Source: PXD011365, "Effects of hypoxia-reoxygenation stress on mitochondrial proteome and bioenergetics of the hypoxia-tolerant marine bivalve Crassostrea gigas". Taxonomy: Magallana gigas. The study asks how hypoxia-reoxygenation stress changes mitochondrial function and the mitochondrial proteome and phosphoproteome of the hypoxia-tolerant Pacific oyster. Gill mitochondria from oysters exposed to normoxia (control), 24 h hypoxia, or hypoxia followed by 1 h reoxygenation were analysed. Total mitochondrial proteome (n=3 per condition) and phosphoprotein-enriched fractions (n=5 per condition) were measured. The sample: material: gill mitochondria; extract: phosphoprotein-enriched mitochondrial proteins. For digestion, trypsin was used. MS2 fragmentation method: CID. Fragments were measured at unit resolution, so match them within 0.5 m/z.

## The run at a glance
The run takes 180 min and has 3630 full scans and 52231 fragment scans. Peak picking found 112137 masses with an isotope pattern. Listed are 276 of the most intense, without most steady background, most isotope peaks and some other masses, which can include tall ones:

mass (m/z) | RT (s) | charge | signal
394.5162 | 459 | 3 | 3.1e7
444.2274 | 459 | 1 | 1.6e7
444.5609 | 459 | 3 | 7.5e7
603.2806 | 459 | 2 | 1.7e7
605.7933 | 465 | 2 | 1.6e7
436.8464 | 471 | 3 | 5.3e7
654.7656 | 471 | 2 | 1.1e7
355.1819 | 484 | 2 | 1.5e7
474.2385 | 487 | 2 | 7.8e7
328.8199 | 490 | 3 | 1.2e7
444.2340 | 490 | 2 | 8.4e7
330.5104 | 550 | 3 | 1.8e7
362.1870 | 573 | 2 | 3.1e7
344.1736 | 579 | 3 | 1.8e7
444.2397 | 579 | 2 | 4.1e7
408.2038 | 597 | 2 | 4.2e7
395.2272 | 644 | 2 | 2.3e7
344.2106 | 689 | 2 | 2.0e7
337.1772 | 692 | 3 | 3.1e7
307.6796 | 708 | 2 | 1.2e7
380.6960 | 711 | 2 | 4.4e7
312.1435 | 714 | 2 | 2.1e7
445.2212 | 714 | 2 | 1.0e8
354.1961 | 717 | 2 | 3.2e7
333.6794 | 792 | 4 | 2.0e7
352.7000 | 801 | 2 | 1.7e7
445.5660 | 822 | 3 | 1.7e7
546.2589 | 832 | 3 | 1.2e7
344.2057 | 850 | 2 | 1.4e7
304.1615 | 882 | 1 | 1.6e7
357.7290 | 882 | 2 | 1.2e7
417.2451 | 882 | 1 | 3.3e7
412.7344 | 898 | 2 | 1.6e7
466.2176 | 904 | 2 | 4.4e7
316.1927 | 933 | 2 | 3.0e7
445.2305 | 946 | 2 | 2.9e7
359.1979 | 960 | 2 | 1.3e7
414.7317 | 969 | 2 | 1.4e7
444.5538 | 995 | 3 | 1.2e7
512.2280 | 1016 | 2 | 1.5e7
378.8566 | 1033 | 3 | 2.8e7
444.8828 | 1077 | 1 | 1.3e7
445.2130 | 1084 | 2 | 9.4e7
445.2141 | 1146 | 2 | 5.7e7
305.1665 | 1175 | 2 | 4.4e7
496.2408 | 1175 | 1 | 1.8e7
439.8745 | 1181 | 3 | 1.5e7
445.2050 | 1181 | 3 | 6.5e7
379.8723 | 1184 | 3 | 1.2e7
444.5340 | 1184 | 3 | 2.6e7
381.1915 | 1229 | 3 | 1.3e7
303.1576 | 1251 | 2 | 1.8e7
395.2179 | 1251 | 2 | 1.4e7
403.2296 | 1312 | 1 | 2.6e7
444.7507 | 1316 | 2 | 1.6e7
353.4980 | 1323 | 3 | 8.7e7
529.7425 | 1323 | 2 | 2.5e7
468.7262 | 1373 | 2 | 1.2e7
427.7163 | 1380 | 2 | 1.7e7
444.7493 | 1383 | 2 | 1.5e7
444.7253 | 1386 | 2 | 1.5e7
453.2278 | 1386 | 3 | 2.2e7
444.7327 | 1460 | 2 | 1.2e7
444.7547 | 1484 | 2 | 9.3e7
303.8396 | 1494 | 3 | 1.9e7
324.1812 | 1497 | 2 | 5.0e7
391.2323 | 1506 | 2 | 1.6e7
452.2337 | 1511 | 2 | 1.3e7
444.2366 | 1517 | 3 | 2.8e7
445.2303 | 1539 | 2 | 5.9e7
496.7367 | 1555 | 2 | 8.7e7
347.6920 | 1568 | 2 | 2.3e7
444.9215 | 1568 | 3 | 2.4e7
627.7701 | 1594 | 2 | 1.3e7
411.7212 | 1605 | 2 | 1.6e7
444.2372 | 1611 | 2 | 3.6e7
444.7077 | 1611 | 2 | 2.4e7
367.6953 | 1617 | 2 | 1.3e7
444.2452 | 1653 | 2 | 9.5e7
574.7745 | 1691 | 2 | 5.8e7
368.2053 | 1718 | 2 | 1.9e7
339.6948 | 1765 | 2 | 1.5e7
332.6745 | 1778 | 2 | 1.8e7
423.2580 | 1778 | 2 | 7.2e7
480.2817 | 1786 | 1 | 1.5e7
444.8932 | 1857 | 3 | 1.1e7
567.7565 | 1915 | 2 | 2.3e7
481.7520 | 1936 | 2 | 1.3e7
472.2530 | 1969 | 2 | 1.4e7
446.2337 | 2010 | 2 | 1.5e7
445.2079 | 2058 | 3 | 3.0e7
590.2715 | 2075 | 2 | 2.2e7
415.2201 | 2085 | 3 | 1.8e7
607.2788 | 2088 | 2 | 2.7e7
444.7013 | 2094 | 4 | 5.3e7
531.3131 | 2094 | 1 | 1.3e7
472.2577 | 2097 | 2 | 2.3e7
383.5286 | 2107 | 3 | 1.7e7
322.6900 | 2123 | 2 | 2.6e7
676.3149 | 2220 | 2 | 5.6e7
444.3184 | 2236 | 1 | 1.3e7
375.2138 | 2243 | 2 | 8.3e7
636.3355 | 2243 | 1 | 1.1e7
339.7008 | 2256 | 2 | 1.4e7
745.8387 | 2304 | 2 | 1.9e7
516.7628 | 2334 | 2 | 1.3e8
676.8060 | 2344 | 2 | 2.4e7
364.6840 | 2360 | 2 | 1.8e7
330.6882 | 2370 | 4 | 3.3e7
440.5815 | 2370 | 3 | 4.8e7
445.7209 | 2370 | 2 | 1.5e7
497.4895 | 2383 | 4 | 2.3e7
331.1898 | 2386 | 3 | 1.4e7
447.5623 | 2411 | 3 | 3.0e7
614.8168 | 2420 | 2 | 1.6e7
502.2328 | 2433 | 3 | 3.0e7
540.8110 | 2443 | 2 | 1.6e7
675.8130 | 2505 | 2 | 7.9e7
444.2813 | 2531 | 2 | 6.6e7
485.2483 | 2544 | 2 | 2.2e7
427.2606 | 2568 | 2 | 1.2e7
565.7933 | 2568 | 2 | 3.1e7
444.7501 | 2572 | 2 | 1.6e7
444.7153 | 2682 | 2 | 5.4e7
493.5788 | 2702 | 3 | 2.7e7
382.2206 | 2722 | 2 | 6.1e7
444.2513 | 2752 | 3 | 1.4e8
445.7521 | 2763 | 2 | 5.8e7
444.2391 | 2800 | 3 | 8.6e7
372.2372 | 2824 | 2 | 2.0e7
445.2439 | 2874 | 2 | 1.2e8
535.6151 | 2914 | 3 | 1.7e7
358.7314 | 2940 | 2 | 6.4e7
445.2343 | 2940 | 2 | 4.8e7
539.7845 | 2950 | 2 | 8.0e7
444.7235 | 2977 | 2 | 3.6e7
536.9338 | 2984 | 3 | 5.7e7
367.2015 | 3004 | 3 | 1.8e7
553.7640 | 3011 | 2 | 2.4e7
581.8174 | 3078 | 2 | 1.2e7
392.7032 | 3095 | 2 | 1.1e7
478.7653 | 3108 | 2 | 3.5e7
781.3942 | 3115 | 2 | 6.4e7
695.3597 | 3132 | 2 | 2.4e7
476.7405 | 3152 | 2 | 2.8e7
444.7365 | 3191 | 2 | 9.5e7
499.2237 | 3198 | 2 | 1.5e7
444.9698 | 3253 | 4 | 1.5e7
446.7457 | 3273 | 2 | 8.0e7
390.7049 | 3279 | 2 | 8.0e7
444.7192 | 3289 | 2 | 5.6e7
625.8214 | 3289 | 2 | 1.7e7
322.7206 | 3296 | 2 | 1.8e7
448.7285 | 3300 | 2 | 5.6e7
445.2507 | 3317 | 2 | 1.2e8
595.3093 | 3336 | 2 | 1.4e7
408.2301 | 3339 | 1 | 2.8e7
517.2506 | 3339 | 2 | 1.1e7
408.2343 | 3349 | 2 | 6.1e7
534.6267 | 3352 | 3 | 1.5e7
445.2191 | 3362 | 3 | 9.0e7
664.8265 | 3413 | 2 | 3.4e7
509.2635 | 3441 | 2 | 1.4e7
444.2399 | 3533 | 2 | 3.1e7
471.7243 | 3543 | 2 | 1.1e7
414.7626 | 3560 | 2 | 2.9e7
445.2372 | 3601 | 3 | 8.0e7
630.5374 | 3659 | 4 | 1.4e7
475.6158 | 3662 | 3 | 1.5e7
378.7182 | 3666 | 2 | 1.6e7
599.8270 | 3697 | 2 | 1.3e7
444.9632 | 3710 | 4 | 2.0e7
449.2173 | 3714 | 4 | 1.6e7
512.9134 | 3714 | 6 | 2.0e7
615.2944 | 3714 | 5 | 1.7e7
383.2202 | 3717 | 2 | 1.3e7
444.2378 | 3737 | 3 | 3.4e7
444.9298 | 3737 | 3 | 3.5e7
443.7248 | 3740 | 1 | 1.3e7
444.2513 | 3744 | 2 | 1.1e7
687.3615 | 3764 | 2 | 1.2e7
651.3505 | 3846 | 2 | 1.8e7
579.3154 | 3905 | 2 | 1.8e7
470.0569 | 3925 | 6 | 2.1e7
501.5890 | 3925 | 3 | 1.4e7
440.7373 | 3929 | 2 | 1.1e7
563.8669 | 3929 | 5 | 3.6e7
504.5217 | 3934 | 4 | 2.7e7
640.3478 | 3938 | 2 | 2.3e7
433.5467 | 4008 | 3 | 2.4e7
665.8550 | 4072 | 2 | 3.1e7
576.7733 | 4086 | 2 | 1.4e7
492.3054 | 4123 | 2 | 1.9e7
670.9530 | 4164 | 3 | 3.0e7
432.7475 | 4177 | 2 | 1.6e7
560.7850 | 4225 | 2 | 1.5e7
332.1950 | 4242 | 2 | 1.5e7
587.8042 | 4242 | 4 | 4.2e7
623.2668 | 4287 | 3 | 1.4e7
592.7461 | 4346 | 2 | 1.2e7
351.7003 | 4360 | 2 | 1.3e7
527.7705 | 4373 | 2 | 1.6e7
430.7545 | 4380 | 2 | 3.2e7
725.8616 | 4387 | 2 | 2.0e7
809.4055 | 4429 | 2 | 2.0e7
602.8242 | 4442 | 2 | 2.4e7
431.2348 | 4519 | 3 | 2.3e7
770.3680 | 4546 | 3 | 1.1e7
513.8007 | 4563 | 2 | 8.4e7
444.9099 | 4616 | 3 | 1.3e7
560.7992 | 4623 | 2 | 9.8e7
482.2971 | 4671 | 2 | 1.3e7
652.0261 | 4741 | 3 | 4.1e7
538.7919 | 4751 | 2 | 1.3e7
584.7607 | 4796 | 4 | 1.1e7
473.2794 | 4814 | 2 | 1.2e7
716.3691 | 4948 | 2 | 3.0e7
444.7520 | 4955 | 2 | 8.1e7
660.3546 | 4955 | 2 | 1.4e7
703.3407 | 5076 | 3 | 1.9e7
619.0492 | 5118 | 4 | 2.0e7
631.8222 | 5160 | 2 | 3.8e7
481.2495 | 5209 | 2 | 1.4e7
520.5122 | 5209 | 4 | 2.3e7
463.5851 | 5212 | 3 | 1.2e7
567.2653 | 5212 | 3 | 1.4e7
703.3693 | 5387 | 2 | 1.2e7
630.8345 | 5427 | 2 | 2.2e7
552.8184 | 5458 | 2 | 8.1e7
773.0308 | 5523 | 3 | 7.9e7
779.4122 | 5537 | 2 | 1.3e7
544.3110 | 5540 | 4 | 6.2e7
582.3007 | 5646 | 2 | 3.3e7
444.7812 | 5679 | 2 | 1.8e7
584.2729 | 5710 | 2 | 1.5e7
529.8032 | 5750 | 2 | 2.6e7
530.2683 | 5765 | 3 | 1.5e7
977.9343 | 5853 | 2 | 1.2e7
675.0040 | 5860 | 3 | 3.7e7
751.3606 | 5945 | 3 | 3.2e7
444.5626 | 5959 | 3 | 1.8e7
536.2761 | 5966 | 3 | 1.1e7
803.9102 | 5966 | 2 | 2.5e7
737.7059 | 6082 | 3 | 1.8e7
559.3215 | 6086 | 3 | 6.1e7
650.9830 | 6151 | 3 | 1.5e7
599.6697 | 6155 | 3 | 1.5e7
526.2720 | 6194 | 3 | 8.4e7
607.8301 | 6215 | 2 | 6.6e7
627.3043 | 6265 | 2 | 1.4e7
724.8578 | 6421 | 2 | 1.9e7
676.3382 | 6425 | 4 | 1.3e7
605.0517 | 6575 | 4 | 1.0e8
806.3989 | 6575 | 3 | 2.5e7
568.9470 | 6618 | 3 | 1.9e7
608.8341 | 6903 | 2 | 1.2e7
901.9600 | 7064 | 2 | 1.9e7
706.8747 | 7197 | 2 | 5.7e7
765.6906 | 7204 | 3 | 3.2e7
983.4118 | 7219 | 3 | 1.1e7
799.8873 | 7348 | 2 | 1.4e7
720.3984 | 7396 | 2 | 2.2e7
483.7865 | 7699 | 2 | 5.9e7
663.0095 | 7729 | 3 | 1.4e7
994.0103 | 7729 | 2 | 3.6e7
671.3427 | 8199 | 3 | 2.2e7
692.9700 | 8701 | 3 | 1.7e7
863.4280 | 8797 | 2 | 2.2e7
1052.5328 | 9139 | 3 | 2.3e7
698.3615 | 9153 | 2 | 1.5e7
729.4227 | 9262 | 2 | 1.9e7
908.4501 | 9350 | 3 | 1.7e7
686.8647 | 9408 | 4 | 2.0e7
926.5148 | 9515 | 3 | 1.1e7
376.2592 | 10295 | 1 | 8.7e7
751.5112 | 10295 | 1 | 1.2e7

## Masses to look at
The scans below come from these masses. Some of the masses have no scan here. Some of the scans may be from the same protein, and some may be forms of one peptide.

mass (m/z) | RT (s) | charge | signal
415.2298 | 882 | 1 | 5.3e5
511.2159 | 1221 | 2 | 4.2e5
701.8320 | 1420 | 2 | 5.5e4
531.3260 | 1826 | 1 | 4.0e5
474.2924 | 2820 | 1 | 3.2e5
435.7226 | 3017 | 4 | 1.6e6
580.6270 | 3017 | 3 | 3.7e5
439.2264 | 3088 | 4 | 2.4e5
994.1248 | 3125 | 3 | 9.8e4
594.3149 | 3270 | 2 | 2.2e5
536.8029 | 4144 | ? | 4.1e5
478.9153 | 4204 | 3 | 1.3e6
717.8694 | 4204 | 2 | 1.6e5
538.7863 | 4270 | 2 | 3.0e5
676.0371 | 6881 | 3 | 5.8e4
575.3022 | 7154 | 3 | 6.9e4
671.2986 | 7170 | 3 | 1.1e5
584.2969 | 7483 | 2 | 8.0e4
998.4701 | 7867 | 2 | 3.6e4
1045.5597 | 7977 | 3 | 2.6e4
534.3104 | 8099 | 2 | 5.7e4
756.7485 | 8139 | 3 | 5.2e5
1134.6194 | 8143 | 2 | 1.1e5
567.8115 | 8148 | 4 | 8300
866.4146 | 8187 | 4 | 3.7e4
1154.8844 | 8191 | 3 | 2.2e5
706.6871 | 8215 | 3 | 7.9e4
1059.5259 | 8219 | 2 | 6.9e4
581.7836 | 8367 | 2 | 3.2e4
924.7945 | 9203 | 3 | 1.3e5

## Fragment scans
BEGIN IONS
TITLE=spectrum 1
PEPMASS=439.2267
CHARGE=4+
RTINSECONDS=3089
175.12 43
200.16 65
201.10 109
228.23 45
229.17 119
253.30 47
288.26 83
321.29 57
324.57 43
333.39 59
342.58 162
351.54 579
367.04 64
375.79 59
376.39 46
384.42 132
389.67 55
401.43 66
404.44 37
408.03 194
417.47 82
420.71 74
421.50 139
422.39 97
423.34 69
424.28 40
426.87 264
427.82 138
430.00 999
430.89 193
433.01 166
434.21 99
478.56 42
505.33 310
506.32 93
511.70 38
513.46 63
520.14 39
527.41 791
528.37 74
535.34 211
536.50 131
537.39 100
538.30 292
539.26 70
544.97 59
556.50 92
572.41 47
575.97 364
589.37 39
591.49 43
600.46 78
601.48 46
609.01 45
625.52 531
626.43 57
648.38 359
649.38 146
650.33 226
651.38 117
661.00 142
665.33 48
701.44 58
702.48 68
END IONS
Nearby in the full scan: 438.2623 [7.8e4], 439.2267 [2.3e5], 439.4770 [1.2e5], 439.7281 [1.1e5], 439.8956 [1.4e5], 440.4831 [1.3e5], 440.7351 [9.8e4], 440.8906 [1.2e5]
What each peak is: [(527.41, "b9^2"), (351.54, "y6^2"), (625.52, "b11^2"), (575.97, "b10^2"), (505.33, "y4"), (408.03, "y7^2"), (661.00, "b12^2"), (384.42, "b10^3"), (506.32, "y4 iso1"), (417.47, "b11^3"), (701.44, "y6"), (321.29, "y2")]
Suggested sequence: YGAHNYHPLPVAIC(+71.04)K
Match probability: 85%
Other candidates: other (confidence 15%)
Source protein: Ornithine aminotransferase (A0A8W8IR71, Magallana gigas)

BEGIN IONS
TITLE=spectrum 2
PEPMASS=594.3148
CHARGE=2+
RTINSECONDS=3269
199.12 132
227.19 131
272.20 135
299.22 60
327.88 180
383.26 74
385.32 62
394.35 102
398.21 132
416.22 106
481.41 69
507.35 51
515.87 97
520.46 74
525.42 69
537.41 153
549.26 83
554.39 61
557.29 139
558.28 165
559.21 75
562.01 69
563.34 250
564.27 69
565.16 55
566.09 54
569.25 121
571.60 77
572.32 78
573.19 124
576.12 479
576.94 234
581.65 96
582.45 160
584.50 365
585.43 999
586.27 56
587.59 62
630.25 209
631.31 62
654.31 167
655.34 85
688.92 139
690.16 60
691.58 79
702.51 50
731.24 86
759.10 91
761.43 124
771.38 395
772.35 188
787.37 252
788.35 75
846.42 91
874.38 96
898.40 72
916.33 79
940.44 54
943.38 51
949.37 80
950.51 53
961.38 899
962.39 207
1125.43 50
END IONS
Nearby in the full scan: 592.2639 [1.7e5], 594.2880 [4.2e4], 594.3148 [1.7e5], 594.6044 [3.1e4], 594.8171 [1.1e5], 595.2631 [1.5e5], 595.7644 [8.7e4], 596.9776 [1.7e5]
What each peak is: [(585.43, "p-H2O^2"), (961.38, "y9"), (630.25, "y6"), (962.39, "y9 iso1"), (558.28, "b5"), (272.20, "y2"), (199.12, "a2"), (227.19, "b2"), (573.19, "y5"), (846.42, "y8"), (731.24, "y7"), (916.33, "b9"), (559.21, "b5 iso1"), (898.40, "b9-H2O"), (481.41, "y9^2"), (385.32, "y3"), (631.31, "y6 iso1"), (943.38, "y9-H2O")]
Suggested sequence: IIDDTGSTLPR
Match probability: 99%
Other candidates: none
Source protein: Acyl-CoA synthetase family member 2, mitochondrial (CGI_10003737, K1PYE5, Magallana gigas)

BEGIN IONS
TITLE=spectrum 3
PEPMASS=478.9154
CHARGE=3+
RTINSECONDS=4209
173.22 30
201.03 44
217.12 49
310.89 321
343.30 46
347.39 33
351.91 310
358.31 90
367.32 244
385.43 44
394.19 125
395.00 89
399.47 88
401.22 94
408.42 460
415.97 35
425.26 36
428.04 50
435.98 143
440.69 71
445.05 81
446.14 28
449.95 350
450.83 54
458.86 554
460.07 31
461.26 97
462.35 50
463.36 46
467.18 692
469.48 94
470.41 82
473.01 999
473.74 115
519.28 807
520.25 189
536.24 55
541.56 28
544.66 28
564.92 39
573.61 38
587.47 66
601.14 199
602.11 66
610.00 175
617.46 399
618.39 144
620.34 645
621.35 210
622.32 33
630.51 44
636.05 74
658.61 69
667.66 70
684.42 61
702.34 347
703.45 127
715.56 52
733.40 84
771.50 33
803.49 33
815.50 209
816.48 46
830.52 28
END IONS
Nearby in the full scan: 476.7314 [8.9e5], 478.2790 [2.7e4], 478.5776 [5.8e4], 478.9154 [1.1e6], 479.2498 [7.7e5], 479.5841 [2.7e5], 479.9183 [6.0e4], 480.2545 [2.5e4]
What each peak is: [(473.01, "p-H2O^3"), (519.28, "y5"), (620.34, "y6"), (458.86, "b8^2"), (408.42, "b7^2"), (449.95, "b8-H2O^2"), (702.34, "b6"), (310.89, "y6^2"), (351.91, "b6^2"), (367.32, "y7^2"), (621.35, "y6 iso1"), (815.50, "b7"), (520.25, "y5 iso1"), (610.00, "y11^2"), (703.45, "b6 iso1"), (358.31, "y7-H2O^2"), (733.40, "y7"), (816.48, "b7 iso1")]
Suggested sequence: TDKELDLTGDLSK
Match probability: 99%
Other candidates: none
Source protein: Rho GDP-dissociation inhibitor 3 (A0A8W8LTW2, Magallana gigas)

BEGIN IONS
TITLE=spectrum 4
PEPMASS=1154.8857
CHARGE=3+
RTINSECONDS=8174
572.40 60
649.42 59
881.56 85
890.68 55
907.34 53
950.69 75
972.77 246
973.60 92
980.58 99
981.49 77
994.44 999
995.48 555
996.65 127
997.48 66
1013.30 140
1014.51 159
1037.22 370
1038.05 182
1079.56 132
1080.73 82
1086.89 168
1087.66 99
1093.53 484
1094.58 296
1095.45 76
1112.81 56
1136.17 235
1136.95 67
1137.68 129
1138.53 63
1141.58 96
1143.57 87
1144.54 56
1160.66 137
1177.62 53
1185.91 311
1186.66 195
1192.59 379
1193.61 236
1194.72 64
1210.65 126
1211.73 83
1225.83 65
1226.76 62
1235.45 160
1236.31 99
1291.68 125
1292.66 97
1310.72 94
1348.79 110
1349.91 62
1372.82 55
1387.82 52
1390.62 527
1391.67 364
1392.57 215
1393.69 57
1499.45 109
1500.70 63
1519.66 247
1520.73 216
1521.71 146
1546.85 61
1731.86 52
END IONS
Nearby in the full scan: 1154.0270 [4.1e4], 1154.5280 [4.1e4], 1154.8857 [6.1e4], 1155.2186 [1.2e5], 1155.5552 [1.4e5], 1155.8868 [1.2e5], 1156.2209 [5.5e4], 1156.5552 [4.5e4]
What each peak is: none
Suggested sequence: unknown

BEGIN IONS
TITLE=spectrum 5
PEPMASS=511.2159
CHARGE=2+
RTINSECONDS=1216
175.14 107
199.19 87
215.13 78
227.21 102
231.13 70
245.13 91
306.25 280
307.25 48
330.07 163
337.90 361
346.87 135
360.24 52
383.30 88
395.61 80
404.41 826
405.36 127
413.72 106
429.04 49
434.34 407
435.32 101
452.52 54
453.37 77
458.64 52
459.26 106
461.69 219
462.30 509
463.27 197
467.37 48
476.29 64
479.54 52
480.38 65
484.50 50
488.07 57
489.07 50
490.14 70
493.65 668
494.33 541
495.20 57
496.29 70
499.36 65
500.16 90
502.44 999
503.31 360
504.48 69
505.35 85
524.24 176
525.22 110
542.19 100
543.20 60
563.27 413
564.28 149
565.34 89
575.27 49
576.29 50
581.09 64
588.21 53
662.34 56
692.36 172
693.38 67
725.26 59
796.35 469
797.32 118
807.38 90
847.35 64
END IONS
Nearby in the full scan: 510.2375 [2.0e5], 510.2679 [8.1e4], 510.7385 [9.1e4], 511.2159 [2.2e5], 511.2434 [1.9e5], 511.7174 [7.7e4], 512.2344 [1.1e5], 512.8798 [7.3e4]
What each peak is: [(502.44, "p-H2O^2"), (404.41, "y6^2"), (563.27, "y4"), (434.34, "y3"), (306.25, "y2"), (461.69, "y7^2"), (692.36, "y5"), (330.07, "b3"), (564.28, "y4 iso1"), (346.87, "y5^2"), (175.14, "y1"), (459.26, "b4"), (435.32, "y3 iso1"), (807.38, "y6"), (215.13, "b2"), (693.38, "y5 iso1"), (847.35, "b7"), (588.21, "b5")]
Suggested sequence: (+42.01)-GDDEEKMR
Match probability: 99%
Other candidates: none
Source protein: Uncharacterized protein (A0A8W8JQI7, Magallana gigas)

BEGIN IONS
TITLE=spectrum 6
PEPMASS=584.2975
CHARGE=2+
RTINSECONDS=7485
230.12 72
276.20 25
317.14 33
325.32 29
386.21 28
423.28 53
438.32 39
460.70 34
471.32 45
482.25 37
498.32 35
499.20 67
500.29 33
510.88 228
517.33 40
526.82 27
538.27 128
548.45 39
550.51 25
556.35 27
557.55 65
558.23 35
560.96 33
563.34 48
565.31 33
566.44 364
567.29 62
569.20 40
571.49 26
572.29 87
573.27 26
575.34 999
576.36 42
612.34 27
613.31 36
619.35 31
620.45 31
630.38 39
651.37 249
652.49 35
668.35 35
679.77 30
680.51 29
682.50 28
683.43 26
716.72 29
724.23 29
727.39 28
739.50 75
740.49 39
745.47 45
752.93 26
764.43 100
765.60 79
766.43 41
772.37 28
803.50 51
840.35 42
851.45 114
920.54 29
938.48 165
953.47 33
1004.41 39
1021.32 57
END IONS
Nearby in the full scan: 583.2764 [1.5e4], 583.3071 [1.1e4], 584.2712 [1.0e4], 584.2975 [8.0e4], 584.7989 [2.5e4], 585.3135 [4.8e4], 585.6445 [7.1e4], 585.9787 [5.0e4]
What each peak is: [(575.34, "p-H2O^2"), (651.37, "y5"), (938.48, "y8"), (538.27, "y4"), (851.45, "y7"), (764.43, "y6"), (230.12, "b2"), (499.20, "b5-H2O"), (423.28, "y3"), (745.47, "b7"), (517.33, "b5"), (630.38, "b6"), (1004.41, "b9-NH3"), (613.31, "b6-NH3"), (652.49, "y5 iso1"), (317.14, "b3"), (920.54, "y8-H2O"), (727.39, "b7-H2O"), (386.21, "b4-H2O"), (612.34, "b6-H2O")]
Suggested sequence: DNSSLLDYLK
Match probability: 99%
Other candidates: none
Source protein: Lipase maturation factor (A0A8W8NK08, Magallana gigas)

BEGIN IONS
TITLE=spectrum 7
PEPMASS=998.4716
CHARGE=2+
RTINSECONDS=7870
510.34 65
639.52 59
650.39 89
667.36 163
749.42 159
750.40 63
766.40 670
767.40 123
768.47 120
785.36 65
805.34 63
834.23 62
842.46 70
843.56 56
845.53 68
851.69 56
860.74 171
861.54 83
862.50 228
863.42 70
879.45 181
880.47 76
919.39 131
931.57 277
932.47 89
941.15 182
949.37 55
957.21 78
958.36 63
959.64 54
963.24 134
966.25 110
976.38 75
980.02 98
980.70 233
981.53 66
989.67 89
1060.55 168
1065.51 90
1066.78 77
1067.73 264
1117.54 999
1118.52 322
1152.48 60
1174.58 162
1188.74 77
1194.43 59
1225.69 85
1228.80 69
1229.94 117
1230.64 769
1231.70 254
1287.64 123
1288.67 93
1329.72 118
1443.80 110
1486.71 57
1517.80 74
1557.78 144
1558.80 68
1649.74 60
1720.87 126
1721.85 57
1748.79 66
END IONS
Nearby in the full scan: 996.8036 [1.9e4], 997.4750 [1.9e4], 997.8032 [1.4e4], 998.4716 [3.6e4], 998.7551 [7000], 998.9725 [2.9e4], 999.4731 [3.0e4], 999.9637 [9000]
What each peak is: [(1117.54, "y9"), (1230.64, "y10"), (766.40, "b6"), (1118.52, "y9 iso1"), (931.57, "y7"), (1231.70, "y10 iso1"), (862.50, "b7-NH3"), (879.45, "b7"), (1060.55, "y8"), (667.36, "b5"), (749.42, "b6-NH3"), (1557.78, "y13"), (919.39, "b8-NH3"), (1720.87, "y14"), (767.40, "b6 iso1"), (768.47, "y6"), (1329.72, "y11"), (1443.80, "y12"), (1065.51, "b9"), (932.47, "y7 iso1"), (989.67, "p-H2O^2"), (650.39, "b5-NH3"), (880.47, "b7 iso1"), (863.42, "b7-NH3 iso1"), (1228.80, "b10"), (1558.80, "y13 iso1"), (1748.79, "b14"), (510.34, "y4"), (1649.74, "b13"), (639.52, "y5"), (1486.71, "b12"), (1721.85, "y14 iso1")]
Suggested sequence: (+57.02)-AFYNNVLGEYEEYVTK
Match probability: 50%
Other candidates: other (confidence 50%)
Source protein: Ornithine aminotransferase (A0A8W8IR71, Magallana gigas), if the peptide is right

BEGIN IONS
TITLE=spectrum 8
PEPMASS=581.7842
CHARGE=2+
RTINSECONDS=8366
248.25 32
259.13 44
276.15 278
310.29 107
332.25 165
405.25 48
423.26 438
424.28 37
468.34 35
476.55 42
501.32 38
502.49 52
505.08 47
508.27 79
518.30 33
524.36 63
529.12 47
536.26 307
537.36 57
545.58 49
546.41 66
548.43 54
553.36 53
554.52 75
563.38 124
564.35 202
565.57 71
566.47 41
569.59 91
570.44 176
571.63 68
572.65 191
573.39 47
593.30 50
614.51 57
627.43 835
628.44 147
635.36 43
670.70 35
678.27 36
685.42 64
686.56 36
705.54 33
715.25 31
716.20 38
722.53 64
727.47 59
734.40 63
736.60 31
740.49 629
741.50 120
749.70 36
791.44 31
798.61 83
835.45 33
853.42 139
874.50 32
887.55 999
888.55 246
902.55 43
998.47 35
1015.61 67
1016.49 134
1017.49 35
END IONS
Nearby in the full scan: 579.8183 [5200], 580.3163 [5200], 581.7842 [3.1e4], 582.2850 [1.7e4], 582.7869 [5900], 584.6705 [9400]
What each peak is: [(887.55, "y7"), (627.43, "y5"), (740.49, "y6"), (423.26, "y3 or b3"), (536.26, "b4"), (276.15, "b2"), (888.55, "y7 iso1"), (572.65, "p-H2O^2"), (570.44, "y4"), (628.44, "y5 iso1"), (853.42, "b7"), (1016.49, "b8"), (741.50, "y6 iso1"), (310.29, "y2"), (508.27, "a4"), (571.63, "y4 iso1"), (524.36, "y8^2"), (537.36, "b4 iso1"), (553.36, "y4-NH3"), (593.30, "b5"), (998.47, "b8-H2O"), (1017.49, "b8 iso1"), (518.30, "b4-H2O"), (835.45, "b7-H2O")]
Suggested sequence: DC(+57.02)FLGFLYK
Match probability: 99%
Other candidates: none
Source protein: Prestin (CGI_10005111, K1PT20, Magallana gigas)

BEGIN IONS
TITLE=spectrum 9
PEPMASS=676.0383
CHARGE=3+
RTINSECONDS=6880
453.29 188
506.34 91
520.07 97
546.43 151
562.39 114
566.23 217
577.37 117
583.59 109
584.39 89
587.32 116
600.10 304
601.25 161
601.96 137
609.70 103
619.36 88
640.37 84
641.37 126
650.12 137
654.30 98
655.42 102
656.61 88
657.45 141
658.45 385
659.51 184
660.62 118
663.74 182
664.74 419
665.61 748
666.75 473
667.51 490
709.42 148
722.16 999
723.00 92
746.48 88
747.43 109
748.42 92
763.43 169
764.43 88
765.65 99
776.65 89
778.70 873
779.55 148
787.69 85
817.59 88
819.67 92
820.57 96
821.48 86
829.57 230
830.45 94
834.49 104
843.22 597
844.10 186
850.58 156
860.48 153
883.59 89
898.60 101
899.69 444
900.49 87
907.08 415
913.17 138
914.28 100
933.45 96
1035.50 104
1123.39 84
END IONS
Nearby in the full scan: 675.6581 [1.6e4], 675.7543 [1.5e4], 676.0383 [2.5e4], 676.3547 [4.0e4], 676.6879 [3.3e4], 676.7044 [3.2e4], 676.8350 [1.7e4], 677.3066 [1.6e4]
What each peak is: [(722.16, "y12^2"), (778.70, "y13^2"), (665.61, "y11^2"), (843.22, "y14^2"), (899.69, "y15^2"), (600.10, "y15^3 or b10^2"), (566.23, "b5-H2O or y5-NH3"), (520.07, "y9^2")]
Suggested sequence: EVLELIQYNPFPNKPPK
Match probability: 99%
Other candidates: none
Source protein: Lipase maturation factor (A0A8W8NK08, Magallana gigas)

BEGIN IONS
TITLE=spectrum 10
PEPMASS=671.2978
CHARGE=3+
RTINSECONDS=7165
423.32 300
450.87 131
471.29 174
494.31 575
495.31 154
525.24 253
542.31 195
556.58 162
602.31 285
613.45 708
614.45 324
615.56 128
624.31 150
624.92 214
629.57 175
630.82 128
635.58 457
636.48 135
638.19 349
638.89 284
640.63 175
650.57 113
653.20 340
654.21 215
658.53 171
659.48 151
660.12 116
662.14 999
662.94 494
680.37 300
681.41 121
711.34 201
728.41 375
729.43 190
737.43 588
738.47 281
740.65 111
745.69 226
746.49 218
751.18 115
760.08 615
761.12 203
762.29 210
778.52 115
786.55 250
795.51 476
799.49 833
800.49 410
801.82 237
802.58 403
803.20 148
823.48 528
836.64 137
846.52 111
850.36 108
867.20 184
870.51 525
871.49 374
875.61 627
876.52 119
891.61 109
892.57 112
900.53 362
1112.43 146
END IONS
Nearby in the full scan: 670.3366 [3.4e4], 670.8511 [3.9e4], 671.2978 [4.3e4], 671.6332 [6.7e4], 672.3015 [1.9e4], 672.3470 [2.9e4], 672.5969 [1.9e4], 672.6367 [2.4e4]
What each peak is: [(875.61, "y14^2"), (760.08, "b12^2"), (737.43, "y6"), (494.31, "y4"), (795.51, "b13^2"), (900.53, "y7"), (638.19, "b10^2"), (680.37, "y5"), (423.32, "y3"), (738.47, "y6 iso1"), (786.55, "b13-H2O^2"), (495.31, "y4 iso1"), (1112.43, "b9"), (450.87, "y7^2"), (681.41, "y5 iso1")]
Suggested sequence: FDPIHEDEEYGWATFR
Match probability: 90%
Other candidates: none
Source protein: Uncharacterized protein (A0A8W8JQI7, Magallana gigas)

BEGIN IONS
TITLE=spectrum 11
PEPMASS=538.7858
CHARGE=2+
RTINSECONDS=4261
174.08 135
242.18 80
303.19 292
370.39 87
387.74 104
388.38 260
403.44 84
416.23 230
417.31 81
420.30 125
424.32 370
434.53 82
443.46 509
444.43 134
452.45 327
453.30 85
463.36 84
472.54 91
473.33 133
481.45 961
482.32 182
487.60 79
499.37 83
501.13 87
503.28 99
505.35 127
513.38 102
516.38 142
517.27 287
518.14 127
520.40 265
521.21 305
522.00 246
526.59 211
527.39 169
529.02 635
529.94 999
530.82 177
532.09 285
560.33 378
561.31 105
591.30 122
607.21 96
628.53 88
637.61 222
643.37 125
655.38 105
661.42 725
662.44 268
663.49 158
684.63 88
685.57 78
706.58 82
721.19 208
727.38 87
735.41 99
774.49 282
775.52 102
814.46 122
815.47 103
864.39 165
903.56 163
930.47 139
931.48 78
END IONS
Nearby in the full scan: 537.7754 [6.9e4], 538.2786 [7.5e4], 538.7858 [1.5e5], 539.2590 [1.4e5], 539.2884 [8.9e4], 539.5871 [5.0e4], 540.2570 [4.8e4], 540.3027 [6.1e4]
What each peak is: [(529.94, "p-H2O^2"), (661.42, "y6"), (443.46, "y8-H2O^2"), (560.33, "y5"), (452.45, "y8^2"), (303.19, "b2"), (517.27, "b4"), (774.49, "y7"), (662.44, "y6 iso1"), (388.38, "y3"), (416.23, "b3"), (903.56, "y8"), (930.47, "b8"), (174.08, "b1"), (518.14, "b4 iso1"), (643.37, "y6-H2O"), (561.31, "y5 iso1"), (387.74, "y7^2"), (775.52, "y7 iso1"), (503.28, "y4"), (417.31, "b3 iso1"), (242.18, "y2-H2O"), (931.48, "b8 iso1")]
Suggested sequence: (+42.01)-MELTGDKLK
Match probability: 99%
Other candidates: none
Source protein: Mitochondrial import receptor subunit TOM22 homolog (A0A8W8M4Y0, Magallana gigas)

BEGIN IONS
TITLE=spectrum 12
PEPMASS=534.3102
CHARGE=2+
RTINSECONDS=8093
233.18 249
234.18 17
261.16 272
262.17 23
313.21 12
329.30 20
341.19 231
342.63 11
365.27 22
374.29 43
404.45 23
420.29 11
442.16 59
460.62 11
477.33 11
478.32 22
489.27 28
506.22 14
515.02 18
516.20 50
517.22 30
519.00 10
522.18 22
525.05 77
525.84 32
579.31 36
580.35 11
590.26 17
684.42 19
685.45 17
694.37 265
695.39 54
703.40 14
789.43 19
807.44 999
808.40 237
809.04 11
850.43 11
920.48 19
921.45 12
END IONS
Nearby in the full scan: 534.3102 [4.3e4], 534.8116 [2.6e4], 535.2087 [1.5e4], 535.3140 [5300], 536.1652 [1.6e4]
What each peak is: [(807.44, "y7"), (261.16, "b2"), (694.37, "y6"), (233.18, "a2"), (808.40, "y7 iso1"), (695.39, "y6 iso1"), (374.29, "b3"), (579.31, "y5"), (489.27, "b4"), (404.45, "y7^2"), (478.32, "y4"), (365.27, "y3"), (703.40, "b6"), (580.35, "y5 iso1"), (850.43, "b7")]
Suggested sequence: FLIDTIFAK
Match probability: 99%
Other candidates: none
Source protein: Ubiquitin carboxyl-terminal hydrolase 47 (CGI_10004725, K1PB73, Magallana gigas)

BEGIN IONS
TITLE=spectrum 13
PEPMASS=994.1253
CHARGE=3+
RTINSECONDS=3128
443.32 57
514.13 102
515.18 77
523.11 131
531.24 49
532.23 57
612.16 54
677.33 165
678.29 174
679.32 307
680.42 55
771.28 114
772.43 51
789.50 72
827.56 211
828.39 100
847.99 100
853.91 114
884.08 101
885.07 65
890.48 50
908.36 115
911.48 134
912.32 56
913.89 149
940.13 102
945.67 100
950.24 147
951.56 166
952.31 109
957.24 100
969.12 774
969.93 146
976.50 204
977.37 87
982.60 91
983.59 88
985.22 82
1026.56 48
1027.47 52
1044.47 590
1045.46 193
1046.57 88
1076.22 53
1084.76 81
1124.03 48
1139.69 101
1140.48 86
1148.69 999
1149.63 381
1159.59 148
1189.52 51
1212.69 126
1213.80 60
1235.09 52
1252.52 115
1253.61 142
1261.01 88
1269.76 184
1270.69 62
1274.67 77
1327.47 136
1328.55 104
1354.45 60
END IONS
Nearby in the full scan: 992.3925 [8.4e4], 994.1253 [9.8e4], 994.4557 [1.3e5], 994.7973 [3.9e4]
What each peak is: [(1148.69, "y20^2"), (969.12, "b17^2"), (1044.47, "y9"), (827.56, "y14^2"), (1045.46, "y9 iso1"), (1269.76, "y22^2 or b22^2"), (1159.59, "y10"), (1327.47, "b12"), (911.48, "b16^2"), (1212.69, "y21^2 or b11"), (771.28, "y13^2 or b20^3"), (853.91, "b15^2"), (1328.55, "b12 iso1"), (514.13, "y5"), (945.67, "b25^3"), (1274.67, "y11"), (789.50, "b14^2"), (1027.47, "y9-NH3"), (1026.56, "y9-H2O")]
Suggested sequence: (+42.01)-AEAENKPTAEEDLHEDDPNYRAPAQK
Match probability: 90%
Other candidates: none
Source protein: Rho GDP-dissociation inhibitor 3 (A0A8W8LTW2, Magallana gigas)

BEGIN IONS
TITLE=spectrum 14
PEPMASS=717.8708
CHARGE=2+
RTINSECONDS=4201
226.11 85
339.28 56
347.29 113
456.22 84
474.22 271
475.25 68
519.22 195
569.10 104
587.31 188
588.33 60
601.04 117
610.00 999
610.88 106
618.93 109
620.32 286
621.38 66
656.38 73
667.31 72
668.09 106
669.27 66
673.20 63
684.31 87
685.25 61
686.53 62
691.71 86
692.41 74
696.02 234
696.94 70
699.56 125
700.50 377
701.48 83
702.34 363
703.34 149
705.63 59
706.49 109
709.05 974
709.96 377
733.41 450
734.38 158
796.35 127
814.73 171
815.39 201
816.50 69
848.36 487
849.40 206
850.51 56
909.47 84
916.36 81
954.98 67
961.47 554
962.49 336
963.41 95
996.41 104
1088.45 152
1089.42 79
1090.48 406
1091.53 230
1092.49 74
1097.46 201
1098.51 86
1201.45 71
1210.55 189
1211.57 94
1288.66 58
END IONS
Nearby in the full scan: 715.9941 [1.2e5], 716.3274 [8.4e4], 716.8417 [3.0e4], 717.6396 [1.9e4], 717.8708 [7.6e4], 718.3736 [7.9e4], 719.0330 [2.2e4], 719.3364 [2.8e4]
Same neutral mass as scan 3, in a different charge state and at about the same time. The peaks in common include that scan's b6, b7, y5, y6, y7 and y11^2.
What each peak is: [(610.00, "y11^2"), (709.05, "p-H2O^2"), (961.47, "y9"), (848.36, "y8"), (733.41, "y7"), (1090.48, "y10"), (702.34, "b6"), (962.49, "y9 iso1"), (620.32, "y6"), (474.22, "b4"), (1091.53, "y10 iso1"), (849.40, "y8 iso1"), (815.39, "b7"), (519.22, "y5"), (587.31, "b5"), (734.38, "y7 iso1"), (1088.45, "b10"), (703.34, "b6 iso1"), (347.29, "y3"), (684.31, "b6-H2O"), (456.22, "b4-H2O"), (916.36, "b8"), (1089.42, "b10 iso1"), (667.31, "y12^2"), (1201.45, "b11"), (816.50, "b7 iso1"), (475.25, "b4 iso1"), (621.38, "y6 iso1"), (588.33, "b5 iso1"), (1288.66, "b12")]
Suggested sequence: TDKELDLTGDLSK
Match probability: 99%
Other candidates: none
Source protein: Rho GDP-dissociation inhibitor 3 (A0A8W8LTW2, Magallana gigas)

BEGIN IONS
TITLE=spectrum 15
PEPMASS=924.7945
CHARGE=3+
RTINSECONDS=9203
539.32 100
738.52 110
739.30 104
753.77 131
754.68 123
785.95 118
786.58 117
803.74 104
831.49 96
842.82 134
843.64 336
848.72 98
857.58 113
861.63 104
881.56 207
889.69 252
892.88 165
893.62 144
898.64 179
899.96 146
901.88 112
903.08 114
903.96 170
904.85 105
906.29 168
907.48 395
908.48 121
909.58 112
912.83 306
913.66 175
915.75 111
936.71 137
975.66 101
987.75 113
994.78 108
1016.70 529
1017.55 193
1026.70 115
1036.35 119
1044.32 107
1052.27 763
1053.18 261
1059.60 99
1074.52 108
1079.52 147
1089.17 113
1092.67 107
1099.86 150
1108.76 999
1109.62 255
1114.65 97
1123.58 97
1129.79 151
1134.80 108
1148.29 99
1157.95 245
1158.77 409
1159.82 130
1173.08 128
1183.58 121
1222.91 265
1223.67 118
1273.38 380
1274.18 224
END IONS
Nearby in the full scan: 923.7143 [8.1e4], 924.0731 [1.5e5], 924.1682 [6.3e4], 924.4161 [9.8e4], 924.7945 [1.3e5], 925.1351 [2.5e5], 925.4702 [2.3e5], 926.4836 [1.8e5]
What each peak is: [(1108.76, "y19^2"), (1052.27, "y18^2"), (1016.70, "y17^2"), (1273.38, "y22^2"), (843.64, "y14^2"), (1222.91, "y21^2"), (892.88, "y15^2 or b16-H2O^2"), (936.71, "y16^2"), (785.95, "y13^2"), (857.58, "y7"), (901.88, "b16^2"), (539.32, "b5-H2O")]
Suggested sequence: INTEVIAC(+57.02)SVDSQFTHLAWINTPR
Match probability: 99%
Other candidates: none
Source protein: Thioredoxin peroxidase (CGI_10024227, K1QLH0, Magallana gigas)

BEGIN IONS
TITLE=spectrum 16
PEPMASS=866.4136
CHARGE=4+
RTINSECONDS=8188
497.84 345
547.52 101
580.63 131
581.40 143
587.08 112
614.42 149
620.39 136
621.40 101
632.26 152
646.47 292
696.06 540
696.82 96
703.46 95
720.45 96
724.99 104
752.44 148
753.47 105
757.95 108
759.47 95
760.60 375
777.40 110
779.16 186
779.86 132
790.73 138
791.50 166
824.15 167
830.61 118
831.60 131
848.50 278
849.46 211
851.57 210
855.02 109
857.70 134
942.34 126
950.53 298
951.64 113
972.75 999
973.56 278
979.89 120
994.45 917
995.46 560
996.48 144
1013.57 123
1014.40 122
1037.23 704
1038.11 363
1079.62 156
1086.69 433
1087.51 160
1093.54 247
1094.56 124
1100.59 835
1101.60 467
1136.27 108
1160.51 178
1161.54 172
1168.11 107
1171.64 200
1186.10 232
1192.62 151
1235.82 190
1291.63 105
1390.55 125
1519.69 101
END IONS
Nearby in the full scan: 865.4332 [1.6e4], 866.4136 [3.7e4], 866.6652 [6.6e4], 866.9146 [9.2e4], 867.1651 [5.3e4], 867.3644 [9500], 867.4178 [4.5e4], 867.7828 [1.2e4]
What each peak is: none
Suggested sequence: unknown

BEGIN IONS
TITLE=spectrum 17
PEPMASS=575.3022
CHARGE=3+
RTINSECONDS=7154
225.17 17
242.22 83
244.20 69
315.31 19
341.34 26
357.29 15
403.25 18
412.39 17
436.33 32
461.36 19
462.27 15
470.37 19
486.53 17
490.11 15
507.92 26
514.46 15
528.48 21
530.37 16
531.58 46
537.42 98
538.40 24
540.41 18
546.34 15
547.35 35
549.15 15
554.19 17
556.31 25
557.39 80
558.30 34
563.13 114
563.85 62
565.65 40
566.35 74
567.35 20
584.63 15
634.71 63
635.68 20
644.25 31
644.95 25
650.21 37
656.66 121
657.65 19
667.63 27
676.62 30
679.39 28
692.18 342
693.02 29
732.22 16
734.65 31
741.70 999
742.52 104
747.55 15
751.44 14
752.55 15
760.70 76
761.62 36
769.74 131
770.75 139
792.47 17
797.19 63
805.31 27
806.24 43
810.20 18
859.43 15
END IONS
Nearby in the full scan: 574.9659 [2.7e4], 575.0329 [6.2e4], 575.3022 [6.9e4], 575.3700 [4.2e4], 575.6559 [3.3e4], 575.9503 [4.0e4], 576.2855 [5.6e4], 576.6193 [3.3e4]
What each peak is: none
Suggested sequence: no confident match

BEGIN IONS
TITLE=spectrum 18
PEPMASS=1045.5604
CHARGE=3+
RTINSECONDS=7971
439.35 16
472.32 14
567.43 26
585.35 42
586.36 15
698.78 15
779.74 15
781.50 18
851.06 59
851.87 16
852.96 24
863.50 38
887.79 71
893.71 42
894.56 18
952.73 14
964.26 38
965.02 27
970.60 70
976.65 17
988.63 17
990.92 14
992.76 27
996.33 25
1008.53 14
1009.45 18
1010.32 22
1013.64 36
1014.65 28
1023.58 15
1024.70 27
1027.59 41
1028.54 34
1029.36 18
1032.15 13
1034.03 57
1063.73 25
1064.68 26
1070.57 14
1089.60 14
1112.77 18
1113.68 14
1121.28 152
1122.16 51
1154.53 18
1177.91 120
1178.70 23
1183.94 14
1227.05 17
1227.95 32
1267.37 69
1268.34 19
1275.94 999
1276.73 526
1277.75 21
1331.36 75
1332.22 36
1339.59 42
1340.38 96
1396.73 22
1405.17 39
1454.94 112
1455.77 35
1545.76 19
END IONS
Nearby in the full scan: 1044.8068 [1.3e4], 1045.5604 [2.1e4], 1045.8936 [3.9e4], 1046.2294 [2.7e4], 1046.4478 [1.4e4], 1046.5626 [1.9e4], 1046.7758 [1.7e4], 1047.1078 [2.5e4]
What each peak is: [(1275.94, "y24^2"), (1121.28, "y21^2"), (1177.91, "y22^2"), (1454.94, "y27^2"), (1339.59, "y25^2"), (893.71, "y25^3"), (585.35, "b5"), (1027.59, "b19-H2O^2"), (863.50, "y8"), (1013.64, "y19^2"), (567.43, "b5-H2O"), (1063.73, "y10"), (1396.73, "y13"), (586.36, "b5 iso1")]
Suggested sequence: ILTEQPVINTNTVSIDYLGSLPEGTFGKK
Match probability: 90%
Other candidates: none
Source protein: Ubiquinone biosynthesis protein COQ4 homolog, mitochondrial (A0A8W8L859, Magallana gigas)

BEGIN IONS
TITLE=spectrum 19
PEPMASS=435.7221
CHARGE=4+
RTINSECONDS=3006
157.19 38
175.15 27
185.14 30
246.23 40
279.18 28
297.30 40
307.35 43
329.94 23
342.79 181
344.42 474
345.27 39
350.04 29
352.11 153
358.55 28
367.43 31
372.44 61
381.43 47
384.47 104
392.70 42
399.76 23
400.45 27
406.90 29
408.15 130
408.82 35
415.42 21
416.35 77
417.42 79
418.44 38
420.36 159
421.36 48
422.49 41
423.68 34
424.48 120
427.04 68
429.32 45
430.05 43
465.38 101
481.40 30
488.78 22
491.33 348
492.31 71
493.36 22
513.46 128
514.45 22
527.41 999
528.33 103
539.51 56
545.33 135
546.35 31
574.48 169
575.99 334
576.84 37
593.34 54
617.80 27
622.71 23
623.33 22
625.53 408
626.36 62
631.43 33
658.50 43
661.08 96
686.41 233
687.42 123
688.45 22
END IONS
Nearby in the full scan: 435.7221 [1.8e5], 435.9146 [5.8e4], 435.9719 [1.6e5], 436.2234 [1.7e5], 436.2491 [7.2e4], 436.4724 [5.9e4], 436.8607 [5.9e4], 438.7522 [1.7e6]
Relative to scan 1, the neutral mass is about 14.02 Da lighter. Recurring here: that scan's b9^2, b10^2, b10^3, b11^2 and b12^2. Shifted by that mass, divided by the ion's charge: that scan's y4 to 491.33, y6^2 to 344.42.
What each peak is: [(527.41, "b9^2"), (344.42, "y6^2"), (625.53, "b11^2"), (491.33, "y4"), (575.99, "b10^2"), (420.36, "y3"), (352.11, "b9^3"), (384.47, "b10^3"), (661.08, "b12^2"), (492.31, "y4 iso1"), (421.36, "y3 iso1"), (429.32, "b4")]
Suggested sequence: YGAHNYHPLPVAIC(+57.02)K
Match probability: 99%
Other candidates: none
Source protein: Ornithine aminotransferase (A0A8W8IR71, Magallana gigas)

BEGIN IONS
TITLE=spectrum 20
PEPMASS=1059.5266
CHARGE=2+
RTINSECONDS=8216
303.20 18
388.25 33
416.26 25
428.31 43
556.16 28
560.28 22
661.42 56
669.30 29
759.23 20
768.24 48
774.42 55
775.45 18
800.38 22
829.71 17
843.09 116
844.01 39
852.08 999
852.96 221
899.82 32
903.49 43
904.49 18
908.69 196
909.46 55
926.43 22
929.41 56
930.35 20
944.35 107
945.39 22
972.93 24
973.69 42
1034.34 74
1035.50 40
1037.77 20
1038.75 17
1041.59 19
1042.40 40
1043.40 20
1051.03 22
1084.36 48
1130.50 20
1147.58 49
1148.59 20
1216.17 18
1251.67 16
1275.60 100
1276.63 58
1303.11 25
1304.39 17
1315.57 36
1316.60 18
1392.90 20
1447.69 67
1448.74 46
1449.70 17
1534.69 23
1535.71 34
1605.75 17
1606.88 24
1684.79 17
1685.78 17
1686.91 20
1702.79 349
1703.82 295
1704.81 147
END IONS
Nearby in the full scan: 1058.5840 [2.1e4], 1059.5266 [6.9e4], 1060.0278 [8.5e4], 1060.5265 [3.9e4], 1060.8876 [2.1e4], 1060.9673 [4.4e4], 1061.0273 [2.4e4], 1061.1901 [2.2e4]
Relative to scan 11, the neutral mass is about 1041.48 Da heavier. Shared peaks include scan 11's b3, y3, y5, y6, y7 and y8. Moved by the same mass, divided by the ion's charge: that scan's y7^2 to 908.69 (y17^2 here), y8^2 to 972.93 (y18^2 here).
What each peak is: [(852.08, "y16^2"), (1702.79, "y16"), (1703.82, "y16 iso1"), (908.69, "y17^2"), (843.09, "y16-H2O^2"), (1275.60, "y11"), (1034.34, "y9"), (1447.69, "y13"), (1276.63, "y11 iso1"), (661.42, "y6"), (774.42, "y7"), (1147.58, "y10"), (1084.36, "b10"), (1448.74, "y13 iso1"), (903.49, "y8"), (1035.50, "y9 iso1"), (388.25, "y3"), (556.16, "a5"), (416.26, "b3"), (972.93, "y18^2"), (1534.69, "y14"), (560.28, "y5"), (1130.50, "y10-NH3"), (1148.59, "y10 iso1"), (775.45, "y7 iso1"), (904.49, "y8 iso1"), (1684.79, "y16-H2O")]
Suggested sequence: (+42.01)-MEIPASGDQIMELTGDKLK
Match probability: 99%
Other candidates: none
Source protein: Mitochondrial import receptor subunit TOM22 homolog (A0A8W8M4Y0, Magallana gigas)

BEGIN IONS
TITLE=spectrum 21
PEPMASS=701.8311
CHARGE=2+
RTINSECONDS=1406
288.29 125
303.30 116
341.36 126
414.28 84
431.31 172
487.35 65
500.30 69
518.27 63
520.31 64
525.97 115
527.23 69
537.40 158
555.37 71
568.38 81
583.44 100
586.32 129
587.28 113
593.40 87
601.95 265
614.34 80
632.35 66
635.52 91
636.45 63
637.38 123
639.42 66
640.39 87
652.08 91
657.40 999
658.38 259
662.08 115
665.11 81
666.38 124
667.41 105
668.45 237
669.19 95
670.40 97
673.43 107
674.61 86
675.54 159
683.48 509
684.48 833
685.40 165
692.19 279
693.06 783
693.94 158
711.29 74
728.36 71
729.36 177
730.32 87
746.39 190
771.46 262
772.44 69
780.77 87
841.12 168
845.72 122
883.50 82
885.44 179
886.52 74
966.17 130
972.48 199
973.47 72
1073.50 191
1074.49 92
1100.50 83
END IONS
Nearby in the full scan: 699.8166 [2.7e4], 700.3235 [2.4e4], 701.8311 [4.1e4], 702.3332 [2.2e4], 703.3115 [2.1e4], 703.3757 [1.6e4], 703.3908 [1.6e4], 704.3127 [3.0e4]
What each peak is: [(657.40, "y5"), (693.06, "p-H2O^2"), (601.95, "y10^2"), (771.46, "y6"), (972.48, "y8 or b9"), (1073.50, "y9"), (746.39, "b7"), (885.44, "y7"), (729.36, "b7-NH3"), (431.31, "y3 or b4"), (537.40, "y9^2"), (303.30, "y2"), (1074.49, "y9 iso1"), (640.39, "y5-NH3"), (730.32, "b7-NH3 iso1"), (414.28, "y3-NH3 or b4-NH3"), (1100.50, "b10"), (614.34, "b6-H2O"), (886.52, "y7 iso1"), (728.36, "b7-H2O"), (772.44, "y6 iso1"), (500.30, "b5-H2O"), (632.35, "b6"), (639.42, "y5-H2O"), (518.27, "b5")]
Suggested sequence: SLETSNNPEQQR
Match probability: 99%
Other candidates: none
Source protein: MARVEL domain-containing protein (CGI_10013576, K1Q2M8, Magallana gigas)

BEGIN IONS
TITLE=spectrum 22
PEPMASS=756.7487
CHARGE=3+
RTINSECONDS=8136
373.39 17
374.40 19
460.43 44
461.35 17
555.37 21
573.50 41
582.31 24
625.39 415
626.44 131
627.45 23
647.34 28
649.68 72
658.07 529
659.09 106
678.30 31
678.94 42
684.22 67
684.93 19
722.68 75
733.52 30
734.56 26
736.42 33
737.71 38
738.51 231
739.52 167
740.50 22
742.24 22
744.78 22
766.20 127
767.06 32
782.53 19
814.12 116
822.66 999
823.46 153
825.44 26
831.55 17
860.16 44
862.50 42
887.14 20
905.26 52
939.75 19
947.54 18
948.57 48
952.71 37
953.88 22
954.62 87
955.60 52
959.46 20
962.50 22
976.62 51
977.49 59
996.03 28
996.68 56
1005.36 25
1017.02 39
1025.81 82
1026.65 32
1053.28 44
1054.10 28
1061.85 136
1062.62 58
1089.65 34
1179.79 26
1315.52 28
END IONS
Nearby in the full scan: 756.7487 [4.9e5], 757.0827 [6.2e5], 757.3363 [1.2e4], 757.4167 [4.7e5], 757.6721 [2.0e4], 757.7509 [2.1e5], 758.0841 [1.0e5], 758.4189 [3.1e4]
What each peak is: [(822.66, "y14^2"), (658.07, "y11^2"), (625.39, "b6"), (738.51, "b7"), (1061.85, "b19^2"), (626.44, "b6 iso1"), (766.20, "y13^2"), (954.62, "b9"), (1025.81, "y18^2"), (722.68, "y12^2"), (955.60, "b9 iso1"), (976.62, "y8"), (948.57, "b17^2"), (460.43, "y4"), (862.50, "y7"), (573.50, "y5"), (1089.65, "y9"), (733.52, "y6"), (1179.79, "b11"), (373.39, "y3"), (461.35, "y4 iso1")]
Suggested sequence: FAPPLVISEPQLNEC(+57.02)ISIIK
Match probability: 99%
Other candidates: none
Source protein: Ornithine aminotransferase (A0A8W8IR71, Magallana gigas)

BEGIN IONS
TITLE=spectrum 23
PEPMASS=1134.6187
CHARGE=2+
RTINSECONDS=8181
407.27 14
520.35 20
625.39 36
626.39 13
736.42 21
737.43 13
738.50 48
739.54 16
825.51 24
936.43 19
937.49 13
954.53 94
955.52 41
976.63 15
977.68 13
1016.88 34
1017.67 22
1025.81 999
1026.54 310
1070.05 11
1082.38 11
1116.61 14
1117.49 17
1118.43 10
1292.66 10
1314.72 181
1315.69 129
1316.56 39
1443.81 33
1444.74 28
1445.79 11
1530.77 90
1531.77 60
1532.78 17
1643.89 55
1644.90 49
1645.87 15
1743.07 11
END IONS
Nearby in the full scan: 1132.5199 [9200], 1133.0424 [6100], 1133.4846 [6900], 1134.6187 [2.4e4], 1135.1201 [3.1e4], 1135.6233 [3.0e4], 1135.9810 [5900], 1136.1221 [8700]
Same neutral mass as scan 22, at another charge. Shared peaks include scan 22's b6, b7, b9, y8 and y18^2.
What each peak is: [(1025.81, "y18^2"), (1314.72, "y11"), (1315.69, "y11 iso1"), (954.53, "b9"), (1530.77, "y13"), (1531.77, "y13 iso1"), (1643.89, "y14"), (1644.90, "y14 iso1"), (738.50, "b7"), (955.52, "b9 iso1"), (625.39, "b6"), (1443.81, "y12"), (1444.74, "y12 iso1"), (825.51, "b8"), (739.54, "b7 iso1"), (976.63, "y8"), (626.39, "b6 iso1")]
Suggested sequence: FAPPLVISEPQLNEC(+57.02)ISIIK
Match probability: 90%
Other candidates: none
Source protein: Ornithine aminotransferase (A0A8W8IR71, Magallana gigas)

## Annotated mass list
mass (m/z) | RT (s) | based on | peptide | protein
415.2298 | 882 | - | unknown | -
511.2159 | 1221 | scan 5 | (+42.01)-GDDEEKMR | Uncharacterized protein (A0A8W8JQI7)
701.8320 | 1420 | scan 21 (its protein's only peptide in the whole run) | SLETSNNPEQQR | MARVEL domain-containing protein (K1Q2M8) (rests on one peptide)
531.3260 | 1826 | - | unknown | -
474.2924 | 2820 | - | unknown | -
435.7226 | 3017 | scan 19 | YGAHNYHPLPVAIC(+57.02)K | Ornithine aminotransferase (A0A8W8IR71)
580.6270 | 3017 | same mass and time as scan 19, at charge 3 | YGAHNYHPLPVAIC(+57.02)K | Ornithine aminotransferase (A0A8W8IR71)
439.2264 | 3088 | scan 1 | YGAHNYHPLPVAIC(+71.04)K | Ornithine aminotransferase (A0A8W8IR71)
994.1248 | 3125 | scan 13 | (+42.01)-AEAENKPTAEEDLHEDDPNYRAPAQK | Rho GDP-dissociation inhibitor 3 (A0A8W8LTW2)
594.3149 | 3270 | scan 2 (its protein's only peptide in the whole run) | IIDDTGSTLPR | Acyl-CoA synthetase family member 2, mitochondrial (K1PYE5) (rests on one peptide)
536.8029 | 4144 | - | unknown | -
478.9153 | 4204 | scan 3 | TDKELDLTGDLSK | Rho GDP-dissociation inhibitor 3 (A0A8W8LTW2)
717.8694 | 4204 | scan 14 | TDKELDLTGDLSK | Rho GDP-dissociation inhibitor 3 (A0A8W8LTW2)
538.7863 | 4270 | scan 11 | (+42.01)-MELTGDKLK | Mitochondrial import receptor subunit TOM22 homolog (A0A8W8M4Y0)
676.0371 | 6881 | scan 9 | EVLELIQYNPFPNKPPK | Lipase maturation factor (A0A8W8NK08)
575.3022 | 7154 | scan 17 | unknown | -
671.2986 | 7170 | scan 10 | FDPIHEDEEYGWATFR | Uncharacterized protein (A0A8W8JQI7)
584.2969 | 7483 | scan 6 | DNSSLLDYLK | Lipase maturation factor (A0A8W8NK08)
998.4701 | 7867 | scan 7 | (+57.02)-AFYNNVLGEYEEYVTK (uncertain) | Ornithine aminotransferase (A0A8W8IR71), if the peptide is right
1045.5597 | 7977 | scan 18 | ILTEQPVINTNTVSIDYLGSLPEGTFGKK | Ubiquinone biosynthesis protein COQ4 homolog, mitochondrial (A0A8W8L859)
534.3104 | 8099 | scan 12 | FLIDTIFAK | Ubiquitin carboxyl-terminal hydrolase 47 (K1PB73)
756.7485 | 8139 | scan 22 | FAPPLVISEPQLNEC(+57.02)ISIIK | Ornithine aminotransferase (A0A8W8IR71)
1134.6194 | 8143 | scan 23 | FAPPLVISEPQLNEC(+57.02)ISIIK | Ornithine aminotransferase (A0A8W8IR71)
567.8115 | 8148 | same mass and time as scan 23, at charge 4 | FAPPLVISEPQLNEC(+57.02)ISIIK | Ornithine aminotransferase (A0A8W8IR71)
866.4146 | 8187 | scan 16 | unknown | -
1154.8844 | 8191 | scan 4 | unknown | -
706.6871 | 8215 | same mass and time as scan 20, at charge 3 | (+42.01)-MEIPASGDQIMELTGDKLK | Mitochondrial import receptor subunit TOM22 homolog (A0A8W8M4Y0)
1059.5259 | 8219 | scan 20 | (+42.01)-MEIPASGDQIMELTGDKLK | Mitochondrial import receptor subunit TOM22 homolog (A0A8W8M4Y0)
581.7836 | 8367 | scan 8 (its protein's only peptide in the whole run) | DC(+57.02)FLGFLYK | Prestin (K1PT20) (rests on one peptide)
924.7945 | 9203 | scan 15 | INTEVIAC(+57.02)SVDSQFTHLAWINTPR | Thioredoxin peroxidase (K1QLH0)

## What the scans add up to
- Scans 1, 19, 22 and 23: 2 peptides of Ornithine aminotransferase (A0A8W8IR71, Magallana gigas). These scans cover residues 75-89 and 437-456 of its 462 residues. Scan 7 may belong here too.
- Scans 3, 13 and 14: 2 peptides of Rho GDP-dissociation inhibitor 3 (A0A8W8LTW2, Magallana gigas). These scans cover residues 11-36 and 90-102 of its 215 residues.
- Scans 5 and 10: 2 peptides of Uncharacterized protein (A0A8W8JQI7, Magallana gigas). These scans cover residues 2-9 and 119-134 of its 370 residues.
- Scans 6 and 9: 2 peptides of Lipase maturation factor (A0A8W8NK08, Magallana gigas). These scans cover residues 285-301 and 343-352 of its 408 residues.
- Scans 11 and 20: 2 peptides of Mitochondrial import receptor subunit TOM22 homolog (A0A8W8M4Y0, Magallana gigas). These scans cover residues 1-19 of its 152 residues.